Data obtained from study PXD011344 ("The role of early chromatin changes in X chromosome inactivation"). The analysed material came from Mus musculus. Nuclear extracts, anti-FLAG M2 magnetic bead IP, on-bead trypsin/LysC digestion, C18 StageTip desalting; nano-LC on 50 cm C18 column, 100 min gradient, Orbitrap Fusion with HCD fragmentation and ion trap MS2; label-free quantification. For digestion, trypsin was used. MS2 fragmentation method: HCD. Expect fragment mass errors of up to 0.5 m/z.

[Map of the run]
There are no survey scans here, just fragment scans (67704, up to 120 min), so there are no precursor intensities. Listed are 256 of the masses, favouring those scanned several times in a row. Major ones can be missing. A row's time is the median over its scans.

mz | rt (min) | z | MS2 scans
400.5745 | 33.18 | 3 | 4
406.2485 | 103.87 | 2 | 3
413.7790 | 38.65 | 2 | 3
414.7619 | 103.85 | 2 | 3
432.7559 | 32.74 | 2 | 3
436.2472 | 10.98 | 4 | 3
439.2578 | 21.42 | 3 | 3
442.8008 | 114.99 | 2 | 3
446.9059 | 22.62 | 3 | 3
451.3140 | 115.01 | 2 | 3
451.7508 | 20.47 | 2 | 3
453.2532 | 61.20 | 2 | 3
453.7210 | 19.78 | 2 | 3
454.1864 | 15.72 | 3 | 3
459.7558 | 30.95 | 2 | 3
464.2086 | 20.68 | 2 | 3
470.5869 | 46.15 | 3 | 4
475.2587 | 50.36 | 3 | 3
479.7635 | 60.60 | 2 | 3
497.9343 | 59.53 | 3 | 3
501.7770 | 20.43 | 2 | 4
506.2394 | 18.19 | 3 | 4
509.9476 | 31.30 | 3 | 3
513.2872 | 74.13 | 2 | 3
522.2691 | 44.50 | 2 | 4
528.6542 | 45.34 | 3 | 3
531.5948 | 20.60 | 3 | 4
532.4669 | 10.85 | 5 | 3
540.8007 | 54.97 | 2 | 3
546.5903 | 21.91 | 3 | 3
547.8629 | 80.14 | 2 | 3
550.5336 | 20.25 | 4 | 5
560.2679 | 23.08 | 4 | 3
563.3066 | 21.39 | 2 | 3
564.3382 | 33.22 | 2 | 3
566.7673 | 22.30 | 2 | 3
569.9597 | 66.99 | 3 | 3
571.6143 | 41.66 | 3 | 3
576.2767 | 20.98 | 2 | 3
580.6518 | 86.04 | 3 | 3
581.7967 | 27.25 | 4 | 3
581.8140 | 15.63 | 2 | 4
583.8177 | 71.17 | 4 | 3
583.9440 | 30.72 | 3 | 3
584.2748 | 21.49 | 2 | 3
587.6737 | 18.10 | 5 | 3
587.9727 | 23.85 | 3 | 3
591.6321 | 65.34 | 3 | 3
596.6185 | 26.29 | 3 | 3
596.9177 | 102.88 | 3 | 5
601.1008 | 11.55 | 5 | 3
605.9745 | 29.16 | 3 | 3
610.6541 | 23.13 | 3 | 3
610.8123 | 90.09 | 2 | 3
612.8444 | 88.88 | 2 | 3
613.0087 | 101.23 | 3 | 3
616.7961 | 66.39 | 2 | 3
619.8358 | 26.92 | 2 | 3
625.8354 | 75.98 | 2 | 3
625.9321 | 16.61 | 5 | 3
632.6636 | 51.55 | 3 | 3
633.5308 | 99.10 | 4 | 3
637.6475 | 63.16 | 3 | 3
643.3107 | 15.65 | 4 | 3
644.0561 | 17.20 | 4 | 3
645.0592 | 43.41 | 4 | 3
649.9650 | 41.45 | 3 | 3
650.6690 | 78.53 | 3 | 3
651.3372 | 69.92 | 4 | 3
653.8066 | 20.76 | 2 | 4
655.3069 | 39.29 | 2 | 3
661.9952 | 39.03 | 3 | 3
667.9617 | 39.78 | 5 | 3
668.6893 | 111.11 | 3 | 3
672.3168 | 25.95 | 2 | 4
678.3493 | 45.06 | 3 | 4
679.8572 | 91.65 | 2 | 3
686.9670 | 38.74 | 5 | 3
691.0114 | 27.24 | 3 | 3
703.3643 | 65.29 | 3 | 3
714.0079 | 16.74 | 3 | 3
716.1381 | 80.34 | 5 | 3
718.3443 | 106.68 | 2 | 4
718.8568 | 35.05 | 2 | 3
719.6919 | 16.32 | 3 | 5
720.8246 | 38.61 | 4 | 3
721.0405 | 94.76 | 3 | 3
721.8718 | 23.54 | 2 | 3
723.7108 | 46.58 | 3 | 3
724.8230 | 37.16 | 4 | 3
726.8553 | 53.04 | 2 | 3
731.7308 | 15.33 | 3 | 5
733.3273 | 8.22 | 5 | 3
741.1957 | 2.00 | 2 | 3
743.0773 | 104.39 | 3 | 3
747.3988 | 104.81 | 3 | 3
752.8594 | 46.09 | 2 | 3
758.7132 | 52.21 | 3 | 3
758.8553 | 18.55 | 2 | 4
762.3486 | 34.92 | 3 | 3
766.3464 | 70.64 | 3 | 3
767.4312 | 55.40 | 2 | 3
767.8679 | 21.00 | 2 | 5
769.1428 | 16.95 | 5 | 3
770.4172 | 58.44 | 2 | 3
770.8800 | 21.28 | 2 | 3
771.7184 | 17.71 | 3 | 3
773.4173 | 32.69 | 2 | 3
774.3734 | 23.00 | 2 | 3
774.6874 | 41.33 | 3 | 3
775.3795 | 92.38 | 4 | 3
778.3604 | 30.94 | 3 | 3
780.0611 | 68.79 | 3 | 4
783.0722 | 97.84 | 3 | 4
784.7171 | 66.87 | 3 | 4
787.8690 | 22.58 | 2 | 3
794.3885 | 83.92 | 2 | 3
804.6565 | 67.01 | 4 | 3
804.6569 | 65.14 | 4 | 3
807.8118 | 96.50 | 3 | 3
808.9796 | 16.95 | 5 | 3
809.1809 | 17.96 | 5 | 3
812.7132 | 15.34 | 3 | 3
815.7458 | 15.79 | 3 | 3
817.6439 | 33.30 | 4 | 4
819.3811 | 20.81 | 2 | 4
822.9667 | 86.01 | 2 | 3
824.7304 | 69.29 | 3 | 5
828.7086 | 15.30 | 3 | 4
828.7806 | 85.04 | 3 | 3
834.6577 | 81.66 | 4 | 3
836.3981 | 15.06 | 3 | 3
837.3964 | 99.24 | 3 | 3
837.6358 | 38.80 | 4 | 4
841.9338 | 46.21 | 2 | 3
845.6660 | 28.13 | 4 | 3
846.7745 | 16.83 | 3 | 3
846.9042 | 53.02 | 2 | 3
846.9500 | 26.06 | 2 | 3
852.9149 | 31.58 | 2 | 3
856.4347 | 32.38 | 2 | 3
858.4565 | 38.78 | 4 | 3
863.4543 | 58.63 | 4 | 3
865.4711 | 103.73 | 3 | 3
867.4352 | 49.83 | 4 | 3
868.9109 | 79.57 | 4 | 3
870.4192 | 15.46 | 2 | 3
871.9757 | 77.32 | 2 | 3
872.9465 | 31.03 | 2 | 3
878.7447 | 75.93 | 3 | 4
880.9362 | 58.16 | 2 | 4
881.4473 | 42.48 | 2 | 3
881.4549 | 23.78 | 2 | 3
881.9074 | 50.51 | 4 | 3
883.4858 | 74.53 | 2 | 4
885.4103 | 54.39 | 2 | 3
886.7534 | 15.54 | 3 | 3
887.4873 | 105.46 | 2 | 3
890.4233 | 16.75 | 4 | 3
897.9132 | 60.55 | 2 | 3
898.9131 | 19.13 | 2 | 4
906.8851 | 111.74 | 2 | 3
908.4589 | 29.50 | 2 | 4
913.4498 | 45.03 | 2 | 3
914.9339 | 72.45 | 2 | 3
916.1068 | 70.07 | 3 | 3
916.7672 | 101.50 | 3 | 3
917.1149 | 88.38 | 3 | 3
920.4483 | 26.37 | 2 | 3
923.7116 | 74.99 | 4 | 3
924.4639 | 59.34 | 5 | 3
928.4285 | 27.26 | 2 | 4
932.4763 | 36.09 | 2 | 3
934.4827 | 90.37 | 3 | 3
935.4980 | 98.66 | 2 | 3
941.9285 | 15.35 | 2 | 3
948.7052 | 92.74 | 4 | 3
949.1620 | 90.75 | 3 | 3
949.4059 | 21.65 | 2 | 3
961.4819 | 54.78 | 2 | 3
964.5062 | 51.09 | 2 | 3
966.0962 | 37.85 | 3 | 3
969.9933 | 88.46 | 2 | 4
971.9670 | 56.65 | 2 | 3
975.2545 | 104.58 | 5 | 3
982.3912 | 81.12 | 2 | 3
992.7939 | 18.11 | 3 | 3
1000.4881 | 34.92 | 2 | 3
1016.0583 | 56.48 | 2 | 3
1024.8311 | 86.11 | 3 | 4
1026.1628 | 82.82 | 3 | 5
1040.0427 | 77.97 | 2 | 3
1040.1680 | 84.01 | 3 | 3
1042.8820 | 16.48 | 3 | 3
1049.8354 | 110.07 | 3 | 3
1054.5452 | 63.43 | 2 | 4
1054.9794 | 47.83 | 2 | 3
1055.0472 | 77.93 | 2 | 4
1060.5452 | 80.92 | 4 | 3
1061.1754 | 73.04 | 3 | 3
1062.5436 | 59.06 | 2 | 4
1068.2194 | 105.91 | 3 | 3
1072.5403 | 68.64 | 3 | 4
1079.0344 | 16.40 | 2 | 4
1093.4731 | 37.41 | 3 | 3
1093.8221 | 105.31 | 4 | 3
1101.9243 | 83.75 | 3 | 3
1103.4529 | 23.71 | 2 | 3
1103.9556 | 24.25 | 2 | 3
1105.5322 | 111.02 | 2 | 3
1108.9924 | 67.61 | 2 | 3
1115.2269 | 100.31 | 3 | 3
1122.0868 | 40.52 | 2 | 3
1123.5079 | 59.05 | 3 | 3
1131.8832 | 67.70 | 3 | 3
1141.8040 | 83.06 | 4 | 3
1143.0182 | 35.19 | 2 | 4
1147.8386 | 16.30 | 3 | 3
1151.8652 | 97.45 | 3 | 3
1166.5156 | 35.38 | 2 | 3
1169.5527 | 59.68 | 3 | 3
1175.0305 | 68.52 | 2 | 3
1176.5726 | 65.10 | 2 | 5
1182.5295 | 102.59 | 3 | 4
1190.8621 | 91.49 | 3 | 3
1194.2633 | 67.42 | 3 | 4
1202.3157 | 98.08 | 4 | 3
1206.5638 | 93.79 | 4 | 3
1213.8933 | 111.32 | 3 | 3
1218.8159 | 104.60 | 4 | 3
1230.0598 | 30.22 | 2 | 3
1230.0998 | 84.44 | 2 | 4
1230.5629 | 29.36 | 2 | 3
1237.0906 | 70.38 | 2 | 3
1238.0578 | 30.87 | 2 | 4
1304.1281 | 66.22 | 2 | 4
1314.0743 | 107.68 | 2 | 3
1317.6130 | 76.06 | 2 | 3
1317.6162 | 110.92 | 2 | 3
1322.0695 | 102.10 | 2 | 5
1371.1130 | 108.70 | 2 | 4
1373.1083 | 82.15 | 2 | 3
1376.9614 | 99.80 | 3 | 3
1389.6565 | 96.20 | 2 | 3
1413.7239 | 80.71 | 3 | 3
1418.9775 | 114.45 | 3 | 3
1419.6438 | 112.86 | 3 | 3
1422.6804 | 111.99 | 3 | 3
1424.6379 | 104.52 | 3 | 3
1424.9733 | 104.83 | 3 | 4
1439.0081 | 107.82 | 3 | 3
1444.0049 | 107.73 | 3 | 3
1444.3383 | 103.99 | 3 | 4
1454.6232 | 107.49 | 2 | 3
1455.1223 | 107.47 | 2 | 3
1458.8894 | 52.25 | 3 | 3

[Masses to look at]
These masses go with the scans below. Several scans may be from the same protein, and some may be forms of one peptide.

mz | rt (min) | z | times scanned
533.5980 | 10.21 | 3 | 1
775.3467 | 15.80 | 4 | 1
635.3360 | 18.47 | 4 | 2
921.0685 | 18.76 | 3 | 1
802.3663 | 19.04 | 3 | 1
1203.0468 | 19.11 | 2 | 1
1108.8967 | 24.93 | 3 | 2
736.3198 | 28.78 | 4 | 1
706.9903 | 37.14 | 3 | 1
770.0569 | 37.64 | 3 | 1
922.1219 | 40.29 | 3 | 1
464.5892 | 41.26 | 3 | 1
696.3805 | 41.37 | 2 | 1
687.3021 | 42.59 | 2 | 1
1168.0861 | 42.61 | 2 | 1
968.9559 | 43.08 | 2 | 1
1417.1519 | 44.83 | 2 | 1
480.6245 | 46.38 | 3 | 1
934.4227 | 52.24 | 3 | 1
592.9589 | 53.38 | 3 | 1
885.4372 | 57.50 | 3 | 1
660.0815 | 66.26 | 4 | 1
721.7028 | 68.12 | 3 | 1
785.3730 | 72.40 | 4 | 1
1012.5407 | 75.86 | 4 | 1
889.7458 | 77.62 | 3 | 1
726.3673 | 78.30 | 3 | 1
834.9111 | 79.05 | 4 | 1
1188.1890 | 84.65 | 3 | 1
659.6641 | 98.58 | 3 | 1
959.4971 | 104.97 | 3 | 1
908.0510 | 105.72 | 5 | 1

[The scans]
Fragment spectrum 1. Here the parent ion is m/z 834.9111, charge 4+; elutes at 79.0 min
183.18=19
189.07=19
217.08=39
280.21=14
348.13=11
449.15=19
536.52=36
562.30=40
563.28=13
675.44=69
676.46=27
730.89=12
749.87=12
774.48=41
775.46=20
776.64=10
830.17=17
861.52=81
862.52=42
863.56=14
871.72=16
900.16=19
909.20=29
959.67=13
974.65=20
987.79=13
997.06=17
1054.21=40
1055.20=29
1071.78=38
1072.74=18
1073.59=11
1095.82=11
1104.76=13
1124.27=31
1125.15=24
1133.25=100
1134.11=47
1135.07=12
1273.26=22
What it could be:
#1 SEMTPEELQKREEEEFN(deam)TGPLSVLTQSVK | possible, 40%
#2 SEMTPEELQ(deam)KREEEEFNTGPLSVLTQSVK | unlikely, 20%
#3 SEMTPEELQKREEEEFNTGPLSVLTQSVK picked at isotope +1 | unlikely, 15%
#4 something unlisted | unlikely, 25%
Annotated peaks, taking the likeliest candidate: 189.07 a2, 217.08 b2, 348.13 b3, 449.15 b4, 536.52 y10++, 562.30 y5, 563.28 y5 isotope, 675.44 y6, 676.46 y6 isotope, 774.48 y7, 775.46 y7 isotope, 861.52 y8, 862.52 y8 isotope, 959.67 b25+++, 974.65 y9, 997.06 b16++, 1054.21 b17++, 1071.78 y10, 1072.74 y10 isotope, 1133.25 b19++, 1273.26 b22-H2O++

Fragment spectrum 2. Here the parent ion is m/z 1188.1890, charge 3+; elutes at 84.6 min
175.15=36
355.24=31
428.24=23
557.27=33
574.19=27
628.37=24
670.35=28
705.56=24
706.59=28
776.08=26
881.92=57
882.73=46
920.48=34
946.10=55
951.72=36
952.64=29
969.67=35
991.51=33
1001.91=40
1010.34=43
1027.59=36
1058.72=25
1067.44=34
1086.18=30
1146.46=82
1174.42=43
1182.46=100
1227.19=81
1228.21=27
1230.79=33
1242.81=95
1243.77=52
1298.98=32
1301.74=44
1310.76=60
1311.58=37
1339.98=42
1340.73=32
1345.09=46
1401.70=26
What it could be:
#1 TTSTSNPSS(ph)PAPDWYKDFVTDTDAEVLEHSGK | possible, 55%
#2 TTSTS(ph)NPSSPAPDWYKDFVTDTDAEVLEHSGK | unlikely, 10%
#3 T(ph)TSTSNPSSPAPDWYKDFVTDTDAEVLEHSGK | unlikely, 5%
#4 TTS(ph)TSNPSSPAPDWYKDFVTDTDAEVLEHSGK | unlikely, 5%
#5 something unlisted | unlikely, 25%
Annotated peaks, taking the likeliest candidate: 175.15 a2, 428.24 y4, 557.27 y5, 574.19 b6-H2O, 670.35 y6, 706.59 b14-H3PO4++, 776.08 b8, 881.92 y16++, 946.10 y17++, 969.67 y9, 991.51 y26+++, 1027.59 y18++, 1182.46 precursor-H2O+++, 1310.76 y23++, 1345.09 y24-H3PO4++, 1401.70 y13

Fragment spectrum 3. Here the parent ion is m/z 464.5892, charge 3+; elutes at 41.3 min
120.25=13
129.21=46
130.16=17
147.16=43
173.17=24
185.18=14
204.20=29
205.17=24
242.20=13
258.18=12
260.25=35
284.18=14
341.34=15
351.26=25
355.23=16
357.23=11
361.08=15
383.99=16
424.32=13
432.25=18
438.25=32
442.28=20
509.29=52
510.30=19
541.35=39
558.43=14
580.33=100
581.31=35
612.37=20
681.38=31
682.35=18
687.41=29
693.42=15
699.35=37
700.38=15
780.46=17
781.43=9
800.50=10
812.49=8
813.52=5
What it could be:
#1 KEPSVASIAASFGK | confident, 99%
Annotated peaks: 120.25 immonium F, 129.21 y1-H2O, 147.16 y1, 204.20 y2, 258.18 b2, 341.34 b7-H2O++, 351.26 y3, 355.23 b3, 424.32 b4-H2O, 438.25 y4, 442.28 b4, 509.29 y5, 510.30 y5 isotope, 541.35 b5, 580.33 y6, 581.31 y6 isotope, 612.37 b6, 681.38 b7-H2O, 682.35 b7-H2O isotope, 693.42 y7, 699.35 b7, 700.38 b7 isotope, 780.46 y8, 781.43 y8 isotope, 812.49 b8, 813.52 b8 isotope

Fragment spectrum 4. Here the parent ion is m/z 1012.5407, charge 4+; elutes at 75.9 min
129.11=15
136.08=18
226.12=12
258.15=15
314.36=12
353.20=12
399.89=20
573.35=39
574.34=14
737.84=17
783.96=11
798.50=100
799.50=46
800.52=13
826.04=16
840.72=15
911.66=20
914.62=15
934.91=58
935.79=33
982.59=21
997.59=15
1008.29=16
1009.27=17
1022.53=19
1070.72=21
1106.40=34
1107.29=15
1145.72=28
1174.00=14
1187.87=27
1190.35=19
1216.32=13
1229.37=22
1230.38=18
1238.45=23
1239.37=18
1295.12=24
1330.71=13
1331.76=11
What it could be:
#1 GVTIPYRPKPSSSPVIFAGGQAYTIQGQYAIPQPDLTK picked at isotope +1 | unlikely, 35%
#2 something unlisted | likely, 65%
Annotated peaks: 129.11 a2 or y1-H2O, 136.08 immonium Y, 258.15 b3, 353.20 b4-H2O, 399.89 y7++, 573.35 y5, 574.34 y5 isotope, 737.84 b22+++, 783.96 b15++, 798.50 y7, 799.50 y7 isotope, 826.04 b24+++, 840.72 b16++, 911.66 y8, 982.59 y9, 997.59 b20-H2O++, 1022.53 b29+++, 1070.72 b21++, 1106.40 b22++, 1145.72 y10, 1187.87 b23++, 1229.37 b24-H2O++ or b35+++, 1238.45 b24++, 1330.71 y12, 1331.76 y12 isotope

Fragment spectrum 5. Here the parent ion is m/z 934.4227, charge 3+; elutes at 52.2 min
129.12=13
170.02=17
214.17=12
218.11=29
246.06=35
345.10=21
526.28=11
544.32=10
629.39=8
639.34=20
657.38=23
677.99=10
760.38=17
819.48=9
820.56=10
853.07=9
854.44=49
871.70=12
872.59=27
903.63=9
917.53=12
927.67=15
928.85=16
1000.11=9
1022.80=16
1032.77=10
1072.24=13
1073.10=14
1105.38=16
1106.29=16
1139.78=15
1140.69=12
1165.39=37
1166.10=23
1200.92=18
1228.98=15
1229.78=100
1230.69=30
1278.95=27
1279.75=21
What it could be:
#1 NMVGAGEVDEDLEVETKEECEKYGK | probable, 90%
Annotated peaks: 129.12 y1-H2O, 218.11 a2, 246.06 b2, 345.10 b3, 853.07 y23+++, 1022.80 y17++, 1072.24 y18++, 1165.39 y20++, 1200.92 y21++, 1228.98 y22++, 1278.95 y23++

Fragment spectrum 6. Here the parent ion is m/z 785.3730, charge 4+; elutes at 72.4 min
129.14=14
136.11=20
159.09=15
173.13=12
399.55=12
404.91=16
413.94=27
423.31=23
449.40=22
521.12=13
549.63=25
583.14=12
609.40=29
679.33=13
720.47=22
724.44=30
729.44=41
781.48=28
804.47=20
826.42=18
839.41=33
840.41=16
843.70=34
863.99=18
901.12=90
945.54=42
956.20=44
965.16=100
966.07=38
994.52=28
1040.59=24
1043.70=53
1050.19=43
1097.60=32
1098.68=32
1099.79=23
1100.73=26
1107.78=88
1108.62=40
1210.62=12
What it could be:
#1 LSDRLGSPVDGLQDMDRDDLTDDSVFTR | confident, 99%
Annotated peaks: 173.13 a2, 413.94 b8++, 423.31 y3, 521.12 b10++, 549.63 b11++, 609.40 y5, 720.47 y12++, 724.44 y6, 729.44 b7, 804.47 y21+++, 826.42 b8, 839.41 y7, 840.41 y7 isotope, 843.70 y14++, 901.12 y15++, 965.16 y16++, 1040.59 b10, 1043.70 b19++, 1050.19 y18++, 1097.60 b11, 1098.68 y19-H2O++, 1107.78 y19++, 1210.62 b12

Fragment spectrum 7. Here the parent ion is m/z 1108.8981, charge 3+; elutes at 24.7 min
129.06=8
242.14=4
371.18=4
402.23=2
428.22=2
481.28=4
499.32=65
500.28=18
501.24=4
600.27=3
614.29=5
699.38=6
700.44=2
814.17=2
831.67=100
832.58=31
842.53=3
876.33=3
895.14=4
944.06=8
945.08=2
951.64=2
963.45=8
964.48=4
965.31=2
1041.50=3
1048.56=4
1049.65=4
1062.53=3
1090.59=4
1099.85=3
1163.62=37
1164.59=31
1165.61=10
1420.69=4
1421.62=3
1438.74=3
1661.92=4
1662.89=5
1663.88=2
What it could be: no confident match

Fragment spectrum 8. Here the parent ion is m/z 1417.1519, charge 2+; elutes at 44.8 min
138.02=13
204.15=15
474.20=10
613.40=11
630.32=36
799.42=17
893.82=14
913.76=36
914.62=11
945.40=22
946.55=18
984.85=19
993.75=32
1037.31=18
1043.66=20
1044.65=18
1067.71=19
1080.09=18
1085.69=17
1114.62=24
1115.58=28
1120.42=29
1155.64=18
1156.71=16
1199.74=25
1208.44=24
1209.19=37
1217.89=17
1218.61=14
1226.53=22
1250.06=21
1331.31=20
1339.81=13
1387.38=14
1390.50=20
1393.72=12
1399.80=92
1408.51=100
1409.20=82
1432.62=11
What it could be:
#1 FHDKRDAEDAMDAMDGAVLDGRELR | probable, 90%
Annotated peaks: 613.40 y5-NH3, 630.32 y5, 799.42 b6, 1085.69 y10, 1114.62 b9, 1209.19 b22++, 1217.89 y22++, 1408.51 precursor-H2O++

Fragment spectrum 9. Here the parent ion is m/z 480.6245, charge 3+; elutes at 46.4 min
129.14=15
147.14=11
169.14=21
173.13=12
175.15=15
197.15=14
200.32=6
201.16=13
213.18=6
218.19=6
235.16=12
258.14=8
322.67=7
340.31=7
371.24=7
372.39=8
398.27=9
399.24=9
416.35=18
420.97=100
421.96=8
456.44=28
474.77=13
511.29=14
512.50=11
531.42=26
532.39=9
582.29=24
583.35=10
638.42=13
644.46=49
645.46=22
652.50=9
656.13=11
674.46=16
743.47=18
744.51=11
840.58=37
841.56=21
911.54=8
What it could be:
#1 QSTVLAPVIDLKR | confident, 99%
Annotated peaks: 175.15 y1, 322.67 y5++, 340.31 b7-H2O++, 372.39 y6++, 398.27 b4-H2O or y3-H2O, 416.35 y3, 420.97 y7++, 456.44 y8++, 474.77 precursor-H2O+++, 511.29 b5-H2O, 531.42 y4, 532.39 y4 isotope, 644.46 y5, 645.46 y5 isotope, 743.47 y6, 744.51 y6 isotope, 840.58 y7, 841.56 y7 isotope, 911.54 y8

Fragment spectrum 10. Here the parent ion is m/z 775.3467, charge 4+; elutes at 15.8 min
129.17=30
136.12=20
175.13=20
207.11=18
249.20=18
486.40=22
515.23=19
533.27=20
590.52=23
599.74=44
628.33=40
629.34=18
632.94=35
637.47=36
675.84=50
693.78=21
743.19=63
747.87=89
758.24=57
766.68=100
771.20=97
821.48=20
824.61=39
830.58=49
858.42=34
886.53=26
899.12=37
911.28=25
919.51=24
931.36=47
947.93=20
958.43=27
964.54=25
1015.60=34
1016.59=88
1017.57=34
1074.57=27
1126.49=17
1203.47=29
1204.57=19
What it could be:
#1 RAGAGDEADDERSELSHVETDTEGGAGPGGR | probable, 90%
Annotated peaks: 129.17 a1, 175.13 y1, 207.11 b5++, 590.52 y18+++, 599.74 b17+++, 628.33 y8, 632.94 b18+++, 675.84 b19+++, 747.87 b21+++, 771.20 precursor-H2O++++, 821.48 b16-H2O++, 824.61 b23+++, 830.58 b16++, 858.42 y10, 899.12 b17++, 919.51 y19-H2O++, 958.43 b10, 1074.57 y12, 1203.47 y13, 1204.57 y13 isotope

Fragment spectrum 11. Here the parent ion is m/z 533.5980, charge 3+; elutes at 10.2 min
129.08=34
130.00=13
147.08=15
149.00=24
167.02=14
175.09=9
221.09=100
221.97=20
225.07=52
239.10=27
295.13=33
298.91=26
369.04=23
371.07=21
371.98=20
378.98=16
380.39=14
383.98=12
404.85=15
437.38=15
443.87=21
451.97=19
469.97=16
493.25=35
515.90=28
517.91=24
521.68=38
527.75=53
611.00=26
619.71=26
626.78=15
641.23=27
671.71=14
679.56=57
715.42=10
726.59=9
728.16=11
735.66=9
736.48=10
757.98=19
What it could be:
#1 KLHSSEASHNHHSK | probable, 90%
Annotated peaks: 129.08 y1-H2O, 147.08 y1, 371.07 y3, 380.39 y6++, 527.75 precursor-H2O+++, 611.00 y11++, 679.56 y12++

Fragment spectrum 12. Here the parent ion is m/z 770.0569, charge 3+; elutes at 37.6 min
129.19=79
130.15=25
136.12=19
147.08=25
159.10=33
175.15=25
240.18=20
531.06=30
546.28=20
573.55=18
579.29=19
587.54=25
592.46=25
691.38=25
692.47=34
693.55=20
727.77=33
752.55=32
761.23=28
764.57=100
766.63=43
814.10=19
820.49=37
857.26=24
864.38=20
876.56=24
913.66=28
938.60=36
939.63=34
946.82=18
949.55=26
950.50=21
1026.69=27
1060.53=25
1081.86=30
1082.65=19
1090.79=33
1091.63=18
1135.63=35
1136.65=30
What it could be:
#1 KEGDKSQSAEIWEKLNFGNK | confident, 99%
Annotated peaks: 129.19 y1-H2O, 147.08 y1, 159.10 immonium W, 240.18 b2-H2O, 531.06 b10++, 579.29 y5, 587.54 b11++, 692.47 y6, 693.55 y6 isotope, 727.77 y19+++, 820.49 y7, 913.66 b16-H2O++, 949.55 y8, 1060.53 b10, 1081.86 b19++ or y19-H2O++, 1090.79 y19++, 1135.63 y9, 1136.65 y9 isotope

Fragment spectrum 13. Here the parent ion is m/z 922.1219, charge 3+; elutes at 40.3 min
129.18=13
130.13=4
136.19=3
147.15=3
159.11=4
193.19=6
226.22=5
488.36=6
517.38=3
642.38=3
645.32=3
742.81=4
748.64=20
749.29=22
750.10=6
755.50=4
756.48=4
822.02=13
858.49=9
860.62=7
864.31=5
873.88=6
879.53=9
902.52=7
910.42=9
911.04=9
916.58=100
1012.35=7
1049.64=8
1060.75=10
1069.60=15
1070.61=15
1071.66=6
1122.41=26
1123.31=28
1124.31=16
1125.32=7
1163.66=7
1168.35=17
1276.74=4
What it could be:
#1 EGDKSQSAEIWEKLNFGNKDQNVK | probable, 90%
Annotated peaks: 129.18 y1-H2O, 147.15 y1, 488.36 y4, 517.38 b5, 645.32 b6, 822.02 y21+++, 858.49 b15++, 860.62 y14++, 879.53 y23+++, 902.52 y8, 1049.64 y9, 1060.75 y18++, 1163.66 y10, 1168.35 y20++, 1276.74 y11

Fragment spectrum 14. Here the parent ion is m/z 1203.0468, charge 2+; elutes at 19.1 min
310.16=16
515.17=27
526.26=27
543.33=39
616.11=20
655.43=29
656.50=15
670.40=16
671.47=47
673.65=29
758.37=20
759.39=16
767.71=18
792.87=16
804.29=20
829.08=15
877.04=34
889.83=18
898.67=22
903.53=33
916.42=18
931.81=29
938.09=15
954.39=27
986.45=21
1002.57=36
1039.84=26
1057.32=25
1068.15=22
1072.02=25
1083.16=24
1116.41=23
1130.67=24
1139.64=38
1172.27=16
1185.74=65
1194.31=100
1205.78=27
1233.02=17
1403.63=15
What it could be:
#1 KLMGIKSEDEAGCSSVDEESYK | probable, 90%
Annotated peaks: 310.16 y2, 526.26 y4, 543.33 b5, 655.43 y5, 656.50 y5 isotope, 671.47 b6, 758.37 b7, 1002.57 b9, 1194.31 precursor-H2O++, 1403.63 y13

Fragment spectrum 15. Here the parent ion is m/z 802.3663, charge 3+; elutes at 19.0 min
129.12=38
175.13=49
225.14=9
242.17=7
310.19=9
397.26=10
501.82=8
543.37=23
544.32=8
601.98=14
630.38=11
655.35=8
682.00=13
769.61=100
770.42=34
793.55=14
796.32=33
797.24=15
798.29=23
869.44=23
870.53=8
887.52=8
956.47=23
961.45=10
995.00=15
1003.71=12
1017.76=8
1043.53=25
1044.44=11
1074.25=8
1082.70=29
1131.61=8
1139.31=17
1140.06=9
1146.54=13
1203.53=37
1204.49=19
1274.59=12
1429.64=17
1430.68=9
The same neutral mass as scan 14, at another charge and at about the same time. The peaks in common include that scan's b5, y2 and y5.
What it could be:
#1 KLMGIKSEDEAGCSSVDEESYK | confident, 99%
Annotated peaks: 129.12 y1-H2O, 225.14 b2-NH3, 242.17 b2, 310.19 y2, 397.26 y3, 501.82 b9++, 543.37 b5, 544.32 b5 isotope, 601.98 b11++, 630.38 b12++, 655.35 y5, 682.00 b13++, 770.42 y6, 796.32 precursor-H2O+++, 869.44 y7, 887.52 b8, 956.47 y8, 1043.53 y9, 1044.44 y9 isotope, 1082.70 y20++, 1131.61 b10, 1139.31 y21++, 1146.54 y10, 1203.53 y11, 1204.49 y11 isotope, 1274.59 y12

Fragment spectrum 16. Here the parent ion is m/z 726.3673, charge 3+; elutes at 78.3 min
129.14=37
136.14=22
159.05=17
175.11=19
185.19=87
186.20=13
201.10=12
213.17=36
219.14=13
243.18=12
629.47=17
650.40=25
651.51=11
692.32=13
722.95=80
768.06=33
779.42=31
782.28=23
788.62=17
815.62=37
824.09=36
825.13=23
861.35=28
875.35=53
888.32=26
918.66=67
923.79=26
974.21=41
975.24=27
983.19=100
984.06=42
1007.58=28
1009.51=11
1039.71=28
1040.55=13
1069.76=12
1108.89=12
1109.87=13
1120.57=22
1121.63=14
What it could be:
#1 VLENFDTTHLEVEGFASLR | confident, 99%
Annotated peaks: 175.11 y1, 185.19 a2, 213.17 b2, 629.47 y11++, 650.40 y6, 651.51 y6 isotope, 779.42 y7, 861.35 y15++, 918.66 y16++, 983.19 y17++, 1007.58 y9, 1039.71 y18++, 1120.57 y10, 1121.63 y10 isotope

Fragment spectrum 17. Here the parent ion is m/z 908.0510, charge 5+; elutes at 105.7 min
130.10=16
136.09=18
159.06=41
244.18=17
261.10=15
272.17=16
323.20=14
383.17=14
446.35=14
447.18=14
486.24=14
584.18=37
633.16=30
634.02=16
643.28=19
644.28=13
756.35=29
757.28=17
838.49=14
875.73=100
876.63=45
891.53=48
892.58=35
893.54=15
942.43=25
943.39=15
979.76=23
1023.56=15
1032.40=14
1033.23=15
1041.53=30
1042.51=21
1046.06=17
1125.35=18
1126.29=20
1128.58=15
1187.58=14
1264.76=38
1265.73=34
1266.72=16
What it could be:
#1 QDGVLQDWVIDDCIGNWWRPNFEPPQYPYIPAHITKPK | probable, 90%
Annotated peaks: 130.10 y1-NH3, 136.09 immonium Y, 159.06 immonium W, 244.18 y2, 383.17 b4-NH3, 446.35 y8++, 633.16 y11++, 756.35 b7, 757.28 b7 isotope, 875.73 y15++, 891.53 y8, 892.58 y8 isotope, 942.43 b8, 943.39 b8 isotope, 979.76 y24+++ or b17++, 1023.56 b9-H2O, 1041.53 b9, 1042.51 b9 isotope, 1128.58 y28+++, 1264.76 y11, 1265.73 y11 isotope

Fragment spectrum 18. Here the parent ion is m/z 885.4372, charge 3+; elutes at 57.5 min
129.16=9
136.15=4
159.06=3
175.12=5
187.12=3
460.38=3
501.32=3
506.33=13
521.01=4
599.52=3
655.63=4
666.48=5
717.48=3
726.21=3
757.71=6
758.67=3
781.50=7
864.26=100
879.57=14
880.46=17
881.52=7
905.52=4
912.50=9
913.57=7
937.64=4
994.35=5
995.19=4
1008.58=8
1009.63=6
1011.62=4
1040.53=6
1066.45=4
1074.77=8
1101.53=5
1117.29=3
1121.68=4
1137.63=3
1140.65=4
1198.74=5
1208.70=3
What it could be:
#1 (carb)-SYGRPPPDVEGM(ox)TSLKVDNLTYR | likely, 80%
#2 something unlisted | unlikely, 20%
Annotated peaks: 136.15 immonium Y, 175.12 y1, 655.63 y11++, 666.48 y5, 757.71 y13++, 880.46 y7, 881.52 y7 isotope, 937.64 b17++, 1008.58 y8, 1009.63 y8 isotope, 1074.77 y19++, 1121.68 y9, 1198.74 b11, 1208.70 y10

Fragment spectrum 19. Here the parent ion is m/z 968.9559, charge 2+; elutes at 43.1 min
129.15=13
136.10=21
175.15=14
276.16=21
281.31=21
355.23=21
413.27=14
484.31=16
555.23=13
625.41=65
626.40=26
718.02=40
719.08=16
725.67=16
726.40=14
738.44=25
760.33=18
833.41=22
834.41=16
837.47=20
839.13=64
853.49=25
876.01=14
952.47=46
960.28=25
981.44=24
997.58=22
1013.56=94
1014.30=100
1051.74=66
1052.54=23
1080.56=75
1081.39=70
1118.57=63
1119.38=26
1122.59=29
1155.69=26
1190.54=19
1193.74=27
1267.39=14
What it could be:
#1 EMPEQEAAVDVIPDHTR | confident, 99%
Annotated peaks: 175.15 y1, 276.16 y2, 413.27 y3, 625.41 y5, 626.40 y5 isotope, 726.40 b6-H2O, 738.44 y6, 837.47 y7, 839.13 y15++, 952.47 y8, 960.28 precursor-H2O++, 1051.74 y9, 1052.54 y9 isotope, 1122.59 y10, 1193.74 y11

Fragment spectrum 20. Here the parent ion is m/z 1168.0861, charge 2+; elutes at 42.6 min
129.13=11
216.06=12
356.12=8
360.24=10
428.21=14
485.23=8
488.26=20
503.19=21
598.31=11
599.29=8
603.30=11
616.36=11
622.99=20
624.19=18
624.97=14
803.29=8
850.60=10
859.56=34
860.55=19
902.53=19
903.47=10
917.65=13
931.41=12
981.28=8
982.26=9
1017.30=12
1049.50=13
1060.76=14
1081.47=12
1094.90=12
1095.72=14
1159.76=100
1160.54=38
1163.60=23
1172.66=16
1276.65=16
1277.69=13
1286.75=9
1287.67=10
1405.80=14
Against scan 13, this peptide measures about 429.19 Da lighter. Recurring here: scan 13's y4, y8, y9, y10, y11 and y18++. Moved by the same mass: scan 13's b6 to 216.06 (b2 here).
What it could be:
#1 SQSAEIWEKLNFGNKDQNVK | confident, 99%
Annotated peaks: 129.13 y1-H2O, 216.06 b2, 356.12 b4-H2O, 360.24 y3, 485.23 b5-H2O, 488.26 y4, 503.19 b5, 598.31 b6-H2O, 603.30 y5, 616.36 b6, 803.29 b14++, 902.53 y8, 903.47 y8 isotope, 931.41 b8, 981.28 y16++, 1017.30 y17++, 1049.50 y9, 1060.76 y18++, 1163.60 y10, 1172.66 b10, 1276.65 y11, 1277.69 y11 isotope, 1286.75 b11

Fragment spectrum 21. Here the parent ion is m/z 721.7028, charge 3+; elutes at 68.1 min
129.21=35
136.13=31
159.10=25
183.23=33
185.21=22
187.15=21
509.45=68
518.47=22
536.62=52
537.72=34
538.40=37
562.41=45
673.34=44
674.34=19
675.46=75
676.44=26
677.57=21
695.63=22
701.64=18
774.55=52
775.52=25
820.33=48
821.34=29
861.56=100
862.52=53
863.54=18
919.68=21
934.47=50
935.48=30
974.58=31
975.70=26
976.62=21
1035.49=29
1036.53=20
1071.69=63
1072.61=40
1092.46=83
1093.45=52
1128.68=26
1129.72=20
What it could be:
#1 REEEEFNTGPLSVLTQSVK | confident, 99%
Annotated peaks: 129.21 a1, 518.47 b8++, 536.62 y10++, 562.41 y5, 673.34 b5, 674.34 b5 isotope, 675.46 y6, 676.44 y6 isotope, 695.63 b12++, 774.55 y7, 775.52 y7 isotope, 820.33 b6, 821.34 b6 isotope, 861.56 y8, 862.52 y8 isotope, 934.47 b7, 935.48 b7 isotope, 974.58 y9, 1035.49 b8, 1036.53 b8 isotope, 1071.69 y10, 1072.61 y10 isotope, 1092.46 b9, 1093.45 b9 isotope, 1128.68 y11, 1129.72 y11 isotope

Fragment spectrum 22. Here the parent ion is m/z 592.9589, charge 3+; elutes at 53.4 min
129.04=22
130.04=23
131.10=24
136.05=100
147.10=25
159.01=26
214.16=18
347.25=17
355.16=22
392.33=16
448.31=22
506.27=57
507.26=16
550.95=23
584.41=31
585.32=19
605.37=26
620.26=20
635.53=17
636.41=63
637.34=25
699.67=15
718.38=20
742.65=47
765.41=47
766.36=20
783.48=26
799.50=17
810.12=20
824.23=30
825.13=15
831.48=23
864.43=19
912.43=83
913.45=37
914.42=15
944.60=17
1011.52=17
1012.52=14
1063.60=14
What it could be:
#1 (carb)-SYGRPPPDVEGMTSLK | probable, 85%
#2 something unlisted | unlikely, 15%
Annotated peaks: 129.04 y1-H2O, 131.10 b1, 136.05 immonium Y, 147.10 y1, 347.25 y3, 448.31 y4, 636.41 y6, 637.34 y6 isotope, 742.65 y14++, 765.41 y7, 766.36 y7 isotope, 824.23 y15++, 864.43 y8

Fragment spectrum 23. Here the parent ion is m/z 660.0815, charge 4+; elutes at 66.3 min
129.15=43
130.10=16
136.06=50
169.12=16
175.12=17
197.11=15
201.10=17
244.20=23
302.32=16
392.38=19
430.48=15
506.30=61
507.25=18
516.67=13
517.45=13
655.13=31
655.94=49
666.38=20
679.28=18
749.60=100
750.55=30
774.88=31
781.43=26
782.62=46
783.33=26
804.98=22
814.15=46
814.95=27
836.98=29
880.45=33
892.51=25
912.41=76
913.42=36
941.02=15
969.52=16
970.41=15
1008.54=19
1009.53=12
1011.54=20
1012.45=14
What it could be:
#1 (ac)-SYGRPPPDVEGMTSLKVDNLTYR | confident, 99%
Annotated peaks: 136.06 immonium Y, 175.12 y1, 302.32 b5++, 506.30 b4, 507.25 b4 isotope, 655.13 y11++, 666.38 y5, 679.28 y18+++, 749.60 y13++, 781.43 y6, 782.62 y21+++, 804.98 y14-H2O++, 814.15 y14++, 836.98 y22+++, 880.45 y7, 912.41 b8, 913.42 b8 isotope, 969.52 y17++, 1008.54 y8, 1009.53 y8 isotope, 1011.54 b9, 1012.45 b9 isotope

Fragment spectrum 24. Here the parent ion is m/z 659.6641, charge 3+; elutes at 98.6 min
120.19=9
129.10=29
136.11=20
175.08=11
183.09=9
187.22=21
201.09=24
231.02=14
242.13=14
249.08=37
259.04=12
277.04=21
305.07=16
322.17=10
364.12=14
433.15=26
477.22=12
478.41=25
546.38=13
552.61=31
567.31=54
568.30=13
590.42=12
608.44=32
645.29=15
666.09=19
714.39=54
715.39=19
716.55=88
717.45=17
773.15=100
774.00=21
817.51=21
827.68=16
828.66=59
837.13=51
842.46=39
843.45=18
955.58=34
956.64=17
What it could be:
#1 TDDSGLTEQSVAQVLQSAK | probable, 90%
Annotated peaks: 129.10 y1-H2O, 201.09 y2-NH3, 305.07 y3, 433.15 y4, 546.38 y5, 567.31 b11++, 645.29 y6, 716.55 b14++, 773.15 b15++, 837.13 b16++

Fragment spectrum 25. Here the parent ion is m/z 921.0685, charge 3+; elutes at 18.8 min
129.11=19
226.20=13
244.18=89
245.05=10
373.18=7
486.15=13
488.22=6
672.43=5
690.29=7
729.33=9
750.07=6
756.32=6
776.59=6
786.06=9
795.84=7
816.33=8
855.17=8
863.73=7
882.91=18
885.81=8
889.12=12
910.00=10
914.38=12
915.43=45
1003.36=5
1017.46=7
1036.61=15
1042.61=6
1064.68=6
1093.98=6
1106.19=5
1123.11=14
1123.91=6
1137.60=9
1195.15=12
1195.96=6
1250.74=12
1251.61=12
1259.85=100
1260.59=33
What it could be:
#1 DKEDSDELEEGRGAVSEGEPDTGDPK | probable, 90%
Annotated peaks: 129.11 y1-H2O, 226.20 y2-H2O or b2-H2O, 244.18 y2 or b2, 373.18 b3, 488.22 b4, 690.29 b6, 729.33 y7, 816.33 b15++, 882.91 y25+++, 914.38 b8-H2O, 915.43 y9 or y18++, 1036.61 y20++, 1093.98 y21++, 1123.11 b21++, 1137.60 y22++, 1195.15 y23++, 1250.74 b24-H2O++ or y24-H2O++, 1259.85 y24++ or b24++

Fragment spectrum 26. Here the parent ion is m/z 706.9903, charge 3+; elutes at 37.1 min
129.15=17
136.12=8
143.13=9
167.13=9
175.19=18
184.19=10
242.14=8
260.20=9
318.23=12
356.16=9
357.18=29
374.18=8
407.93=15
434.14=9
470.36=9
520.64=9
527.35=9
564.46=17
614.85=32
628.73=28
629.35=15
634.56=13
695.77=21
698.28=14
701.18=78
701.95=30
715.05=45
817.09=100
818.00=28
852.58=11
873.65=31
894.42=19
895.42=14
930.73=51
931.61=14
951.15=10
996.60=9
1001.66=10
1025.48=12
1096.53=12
What it could be:
#1 QMNLGFGDESPEPEARGER | confident, 99%
Annotated peaks: 175.19 y1, 242.14 b2-H2O, 260.20 b2, 356.16 b3-H2O, 357.18 b3-NH3, 374.18 b3, 407.93 y7++, 520.64 y9++, 564.46 y10++, 628.73 y11++, 701.18 precursor-H2O+++, 715.05 y13++, 817.09 y15++, 873.65 y16++, 930.73 y17++

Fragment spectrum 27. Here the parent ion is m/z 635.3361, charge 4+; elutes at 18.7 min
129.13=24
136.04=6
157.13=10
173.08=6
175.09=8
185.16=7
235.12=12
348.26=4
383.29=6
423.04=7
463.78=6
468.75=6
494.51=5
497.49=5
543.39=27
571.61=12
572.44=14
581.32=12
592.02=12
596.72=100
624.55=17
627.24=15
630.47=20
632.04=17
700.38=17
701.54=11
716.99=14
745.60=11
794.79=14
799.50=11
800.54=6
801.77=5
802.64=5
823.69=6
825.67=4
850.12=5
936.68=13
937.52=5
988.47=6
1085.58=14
What it could be:
#1 GVPHLYPEGVSKQPLHVSTEAHR | confident, 99%
Annotated peaks: 129.13 a2, 136.04 immonium Y, 157.13 b2 or y1-H2O, 175.09 y1, 383.29 y3, 700.38 y6, 716.99 y19+++, 745.60 y13++ or b14++, 794.79 y14++ or y21+++, 799.50 y7, 800.54 y7 isotope, 823.69 y15++, 936.68 y17++ or y8

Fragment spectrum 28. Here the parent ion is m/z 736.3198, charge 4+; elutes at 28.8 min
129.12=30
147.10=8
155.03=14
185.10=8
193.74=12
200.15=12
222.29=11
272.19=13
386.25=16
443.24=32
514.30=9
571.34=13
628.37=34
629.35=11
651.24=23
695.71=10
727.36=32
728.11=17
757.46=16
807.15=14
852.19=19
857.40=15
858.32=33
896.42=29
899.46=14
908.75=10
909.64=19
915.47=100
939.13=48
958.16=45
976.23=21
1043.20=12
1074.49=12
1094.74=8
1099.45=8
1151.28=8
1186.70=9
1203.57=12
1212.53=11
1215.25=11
Compared with scan 10, this peptide measures about 156.11 Da lighter. Shared peaks include scan 10's y8, y10, y12 and y13. Moved by the same mass, divided by the ion's charge: that scan's b21+++ to 695.71 (b20+++ here).
What it could be:
#1 AGAGDEADDERSELSHVETDTEGGAGPGGR | probable, 90%
Annotated peaks: 129.12 b2, 193.74 y4++, 200.15 b3, 222.29 y5++, 272.19 y3-NH3, 386.25 y4, 443.24 y5, 514.30 y6, 571.34 y7, 628.37 y8, 629.35 y8 isotope, 695.71 b20+++, 757.46 y9, 858.32 y10, 896.42 y26+++, 915.47 y27+++, 939.13 y28+++, 958.16 y29+++, 1043.20 b20++, 1074.49 y12, 1186.70 b23++, 1203.57 y13, 1215.25 b24++

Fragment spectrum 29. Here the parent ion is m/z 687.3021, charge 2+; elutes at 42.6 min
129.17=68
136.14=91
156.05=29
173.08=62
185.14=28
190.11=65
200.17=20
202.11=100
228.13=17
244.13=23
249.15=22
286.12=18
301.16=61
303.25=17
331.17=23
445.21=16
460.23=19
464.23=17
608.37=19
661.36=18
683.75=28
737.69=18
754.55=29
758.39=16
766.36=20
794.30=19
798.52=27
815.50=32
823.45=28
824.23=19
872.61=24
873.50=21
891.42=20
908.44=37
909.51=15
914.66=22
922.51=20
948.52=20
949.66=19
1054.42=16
What it could be:
#1 SNVYNSQDYLNG | confident, 99%
Annotated peaks: 136.14 immonium Y, 173.08 y2-NH3, 185.14 b2-NH3, 190.11 y2, 202.11 b2, 286.12 y3-NH3, 301.16 b3, 303.25 y3, 464.23 b4, 891.42 b8-NH3, 908.44 b8, 909.51 b8 isotope, 1054.42 b9-NH3

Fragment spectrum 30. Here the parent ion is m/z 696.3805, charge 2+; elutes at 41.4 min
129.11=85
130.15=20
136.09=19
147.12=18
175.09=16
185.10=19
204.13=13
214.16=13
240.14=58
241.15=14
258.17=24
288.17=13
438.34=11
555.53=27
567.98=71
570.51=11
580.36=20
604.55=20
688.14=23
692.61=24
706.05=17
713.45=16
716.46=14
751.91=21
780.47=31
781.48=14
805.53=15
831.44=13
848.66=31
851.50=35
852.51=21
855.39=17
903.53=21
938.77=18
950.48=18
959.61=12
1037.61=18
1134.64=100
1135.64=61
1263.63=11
Same neutral mass as scan 3, at another charge and at about the same time. Shared peaks include scan 3's b2, y1, y2, y4, y6 and y8.
What it could be:
#1 KEPSVASIAASFGK | confident, 99%
Annotated peaks: 129.11 y1-H2O, 147.12 y1, 204.13 y2, 240.14 b2-H2O, 258.17 b2, 438.34 y4, 567.98 y12++, 580.36 y6, 780.47 y8, 781.48 y8 isotope, 851.50 y9, 852.51 y9 isotope, 950.48 y10, 1037.61 y11, 1134.64 y12, 1135.64 y12 isotope, 1263.63 y13

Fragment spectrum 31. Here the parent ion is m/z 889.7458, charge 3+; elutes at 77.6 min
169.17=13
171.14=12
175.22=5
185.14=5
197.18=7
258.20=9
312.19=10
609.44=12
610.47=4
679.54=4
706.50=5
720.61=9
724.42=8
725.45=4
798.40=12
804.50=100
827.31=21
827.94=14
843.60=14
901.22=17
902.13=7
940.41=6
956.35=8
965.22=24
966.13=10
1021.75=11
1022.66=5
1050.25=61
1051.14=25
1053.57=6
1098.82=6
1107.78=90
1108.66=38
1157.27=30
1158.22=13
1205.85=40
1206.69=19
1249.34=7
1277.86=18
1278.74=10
Compared with scan 6, the neutral mass is about 471.25 Da lighter. Recurring here: scan 6's y6, y12++, y14++, y15++, y16++, y18++, y19++ and y21+++. Shifted by that mass: that scan's b7 to 258.20 (b3 here).
What it could be:
#1 LGSPVDGLQDMDRDDLTDDSVFTR | confident, 99%
Annotated peaks: 171.14 b2, 175.22 y1, 258.20 b3, 609.44 y5, 610.47 y5 isotope, 706.50 y6-H2O, 720.61 y12++, 724.42 y6, 725.45 y6 isotope, 804.50 y21+++, 843.60 y14++, 901.22 y15++, 940.41 y8, 965.22 y16++, 1021.75 y17++, 1050.25 y18++, 1053.57 y9, 1107.78 y19++, 1157.27 y20++, 1205.85 y21++, 1249.34 y22++, 1277.86 y23++

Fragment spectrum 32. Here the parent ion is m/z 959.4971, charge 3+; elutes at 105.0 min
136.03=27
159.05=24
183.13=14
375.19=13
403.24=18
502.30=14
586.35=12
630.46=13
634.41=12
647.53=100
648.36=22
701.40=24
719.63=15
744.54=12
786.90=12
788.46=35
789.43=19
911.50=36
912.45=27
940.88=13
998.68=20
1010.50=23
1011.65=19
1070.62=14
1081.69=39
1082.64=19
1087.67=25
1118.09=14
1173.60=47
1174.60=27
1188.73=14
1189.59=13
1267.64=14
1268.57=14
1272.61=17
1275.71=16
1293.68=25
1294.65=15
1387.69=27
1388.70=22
What it could be:
#1 TGVSSSHLQ(deam)ALWIGYSTEGLSAALASLR | possible, 45%
#2 TGVSSSHLQALWIGYSTEGLSAALASLR picked at isotope +1 | unlikely, 20%
#3 something unlisted | unlikely, 35%
Annotated peaks, taking the likeliest candidate: 136.03 immonium Y, 375.19 y3, 630.46 y6, 701.40 y7, 786.90 y22+++, 788.46 y8, 789.43 y8 isotope, 1070.62 y11-NH3, 1087.67 y11, 1188.73 y12, 1268.57 b12, 1275.71 y13

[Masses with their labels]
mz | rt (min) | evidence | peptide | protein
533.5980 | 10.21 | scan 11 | KLHSSEASHNHHSK | Ccnt2
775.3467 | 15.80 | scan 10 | RAGAGDEADDERSELSHVETDTEGGAGPGGR | Arhgap23
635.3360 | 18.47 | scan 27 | GVPHLYPEGVSKQPLHVSTEAHR | Tanc1
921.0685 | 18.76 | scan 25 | DKEDSDELEEGRGAVSEGEPDTGDPK | Rcor2
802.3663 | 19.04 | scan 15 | KLMGIKSEDEAGCSSVDEESYK | Rsrc2
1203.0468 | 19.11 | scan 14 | KLMGIKSEDEAGCSSVDEESYK | Rsrc2
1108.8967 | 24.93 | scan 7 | unassigned | -
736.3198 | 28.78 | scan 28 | AGAGDEADDERSELSHVETDTEGGAGPGGR | Arhgap23
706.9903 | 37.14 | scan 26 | QMNLGFGDESPEPEARGER | Arhgap23
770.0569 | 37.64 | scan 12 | KEGDKSQSAEIWEKLNFGNK | Rsrc2
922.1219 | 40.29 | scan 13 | EGDKSQSAEIWEKLNFGNKDQNVK | Rsrc2
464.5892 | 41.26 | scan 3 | KEPSVASIAASFGK | Znf318
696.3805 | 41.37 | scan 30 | KEPSVASIAASFGK | Znf318
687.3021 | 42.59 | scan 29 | SNVYNSQDYLNG | Znf318
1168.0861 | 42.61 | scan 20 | SQSAEIWEKLNFGNKDQNVK | Rsrc2
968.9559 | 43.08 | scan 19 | EMPEQEAAVDVIPDHTR | Znf318
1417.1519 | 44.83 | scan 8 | FHDKRDAEDAMDAMDGAVLDGRELR | Srsf2
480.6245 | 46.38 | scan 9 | QSTVLAPVIDLKR | Rbm17
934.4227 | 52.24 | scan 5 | NMVGAGEVDEDLEVETKEECEKYGK | Rbm17
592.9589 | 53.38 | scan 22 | (carb)-SYGRPPPDVEGMTSLK | Srsf2
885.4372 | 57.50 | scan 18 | (carb)-SYGRPPPDVEGM(ox)TSLKVDNLTYR (uncertain) | Srsf2, if the peptide is right
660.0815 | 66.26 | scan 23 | (ac)-SYGRPPPDVEGMTSLKVDNLTYR | Srsf2
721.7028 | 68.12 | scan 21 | REEEEFNTGPLSVLTQSVK | Snrpd2
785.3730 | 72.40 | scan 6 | LSDRLGSPVDGLQDMDRDDLTDDSVFTR | Znf318
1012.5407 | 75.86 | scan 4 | GVTIPYRPKPSSSPVIFAGGQAYTIQGQYAIPQPDLTK picked at isotope +1 (only a guess) | a variant or close relative of Pcbp2, if the peptide is right
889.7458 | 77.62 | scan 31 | LGSPVDGLQDMDRDDLTDDSVFTR | Znf318
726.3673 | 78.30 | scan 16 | VLENFDTTHLEVEGFASLR | Znf318
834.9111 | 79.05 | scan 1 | SEMTPEELQKREEEEFN(deam)TGPLSVLTQSVK (only a guess) | Snrpd2, if the peptide is right
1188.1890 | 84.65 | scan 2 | TTSTSNPSS(ph)PAPDWYKDFVTDTDAEVLEHSGK (uncertain) | Atrx, if the peptide is right
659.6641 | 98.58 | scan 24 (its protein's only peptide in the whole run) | TDDSGLTEQSVAQVLQSAK | Copz2 (rests on one peptide)
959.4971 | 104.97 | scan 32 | TGVSSSHLQ(deam)ALWIGYSTEGLSAALASLR (only a guess) | Tanc1, if the peptide is right
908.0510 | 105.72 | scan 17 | QDGVLQDWVIDDCIGNWWRPNFEPPQYPYIPAHITKPK | Nudt21

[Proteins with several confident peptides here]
- Scans 3, 6, 16, 19, 29, 30 and 31: 6 peptides of Zinc finger protein 318 (Znf318, Q99PP2). These scans cover residues 199-226, 1287-1300, 1950-1968 and 2209-2237 of its 2237 residues.
- Scans 5 and 9: 2 peptides of Splicing factor 45 (Rbm17, Q8JZX4). These scans cover residues 47-59 and 315-339 of its 405 residues.
- Scans 8, 22 and 23: 3 peptides of Serine/arginine-rich splicing factor 2 (Srsf2, Q62093). These scans cover residues 2-24 and 62-86 of its 221 residues. Scan 18 may belong here too.
- Scans 10, 26 and 28: 3 peptides of Rho GTPase-activating protein 23 (Arhgap23, Q69ZH9). These scans cover residues 506-524 and 1259-1289 of its 1483 residues.
- Scans 12, 13, 14, 15 and 20: 4 peptides of Arginine/serine-rich coiled-coil protein 2 (Rsrc2, A2RTL5). These scans cover residues 285-309 and 312-333 of its 376 residues.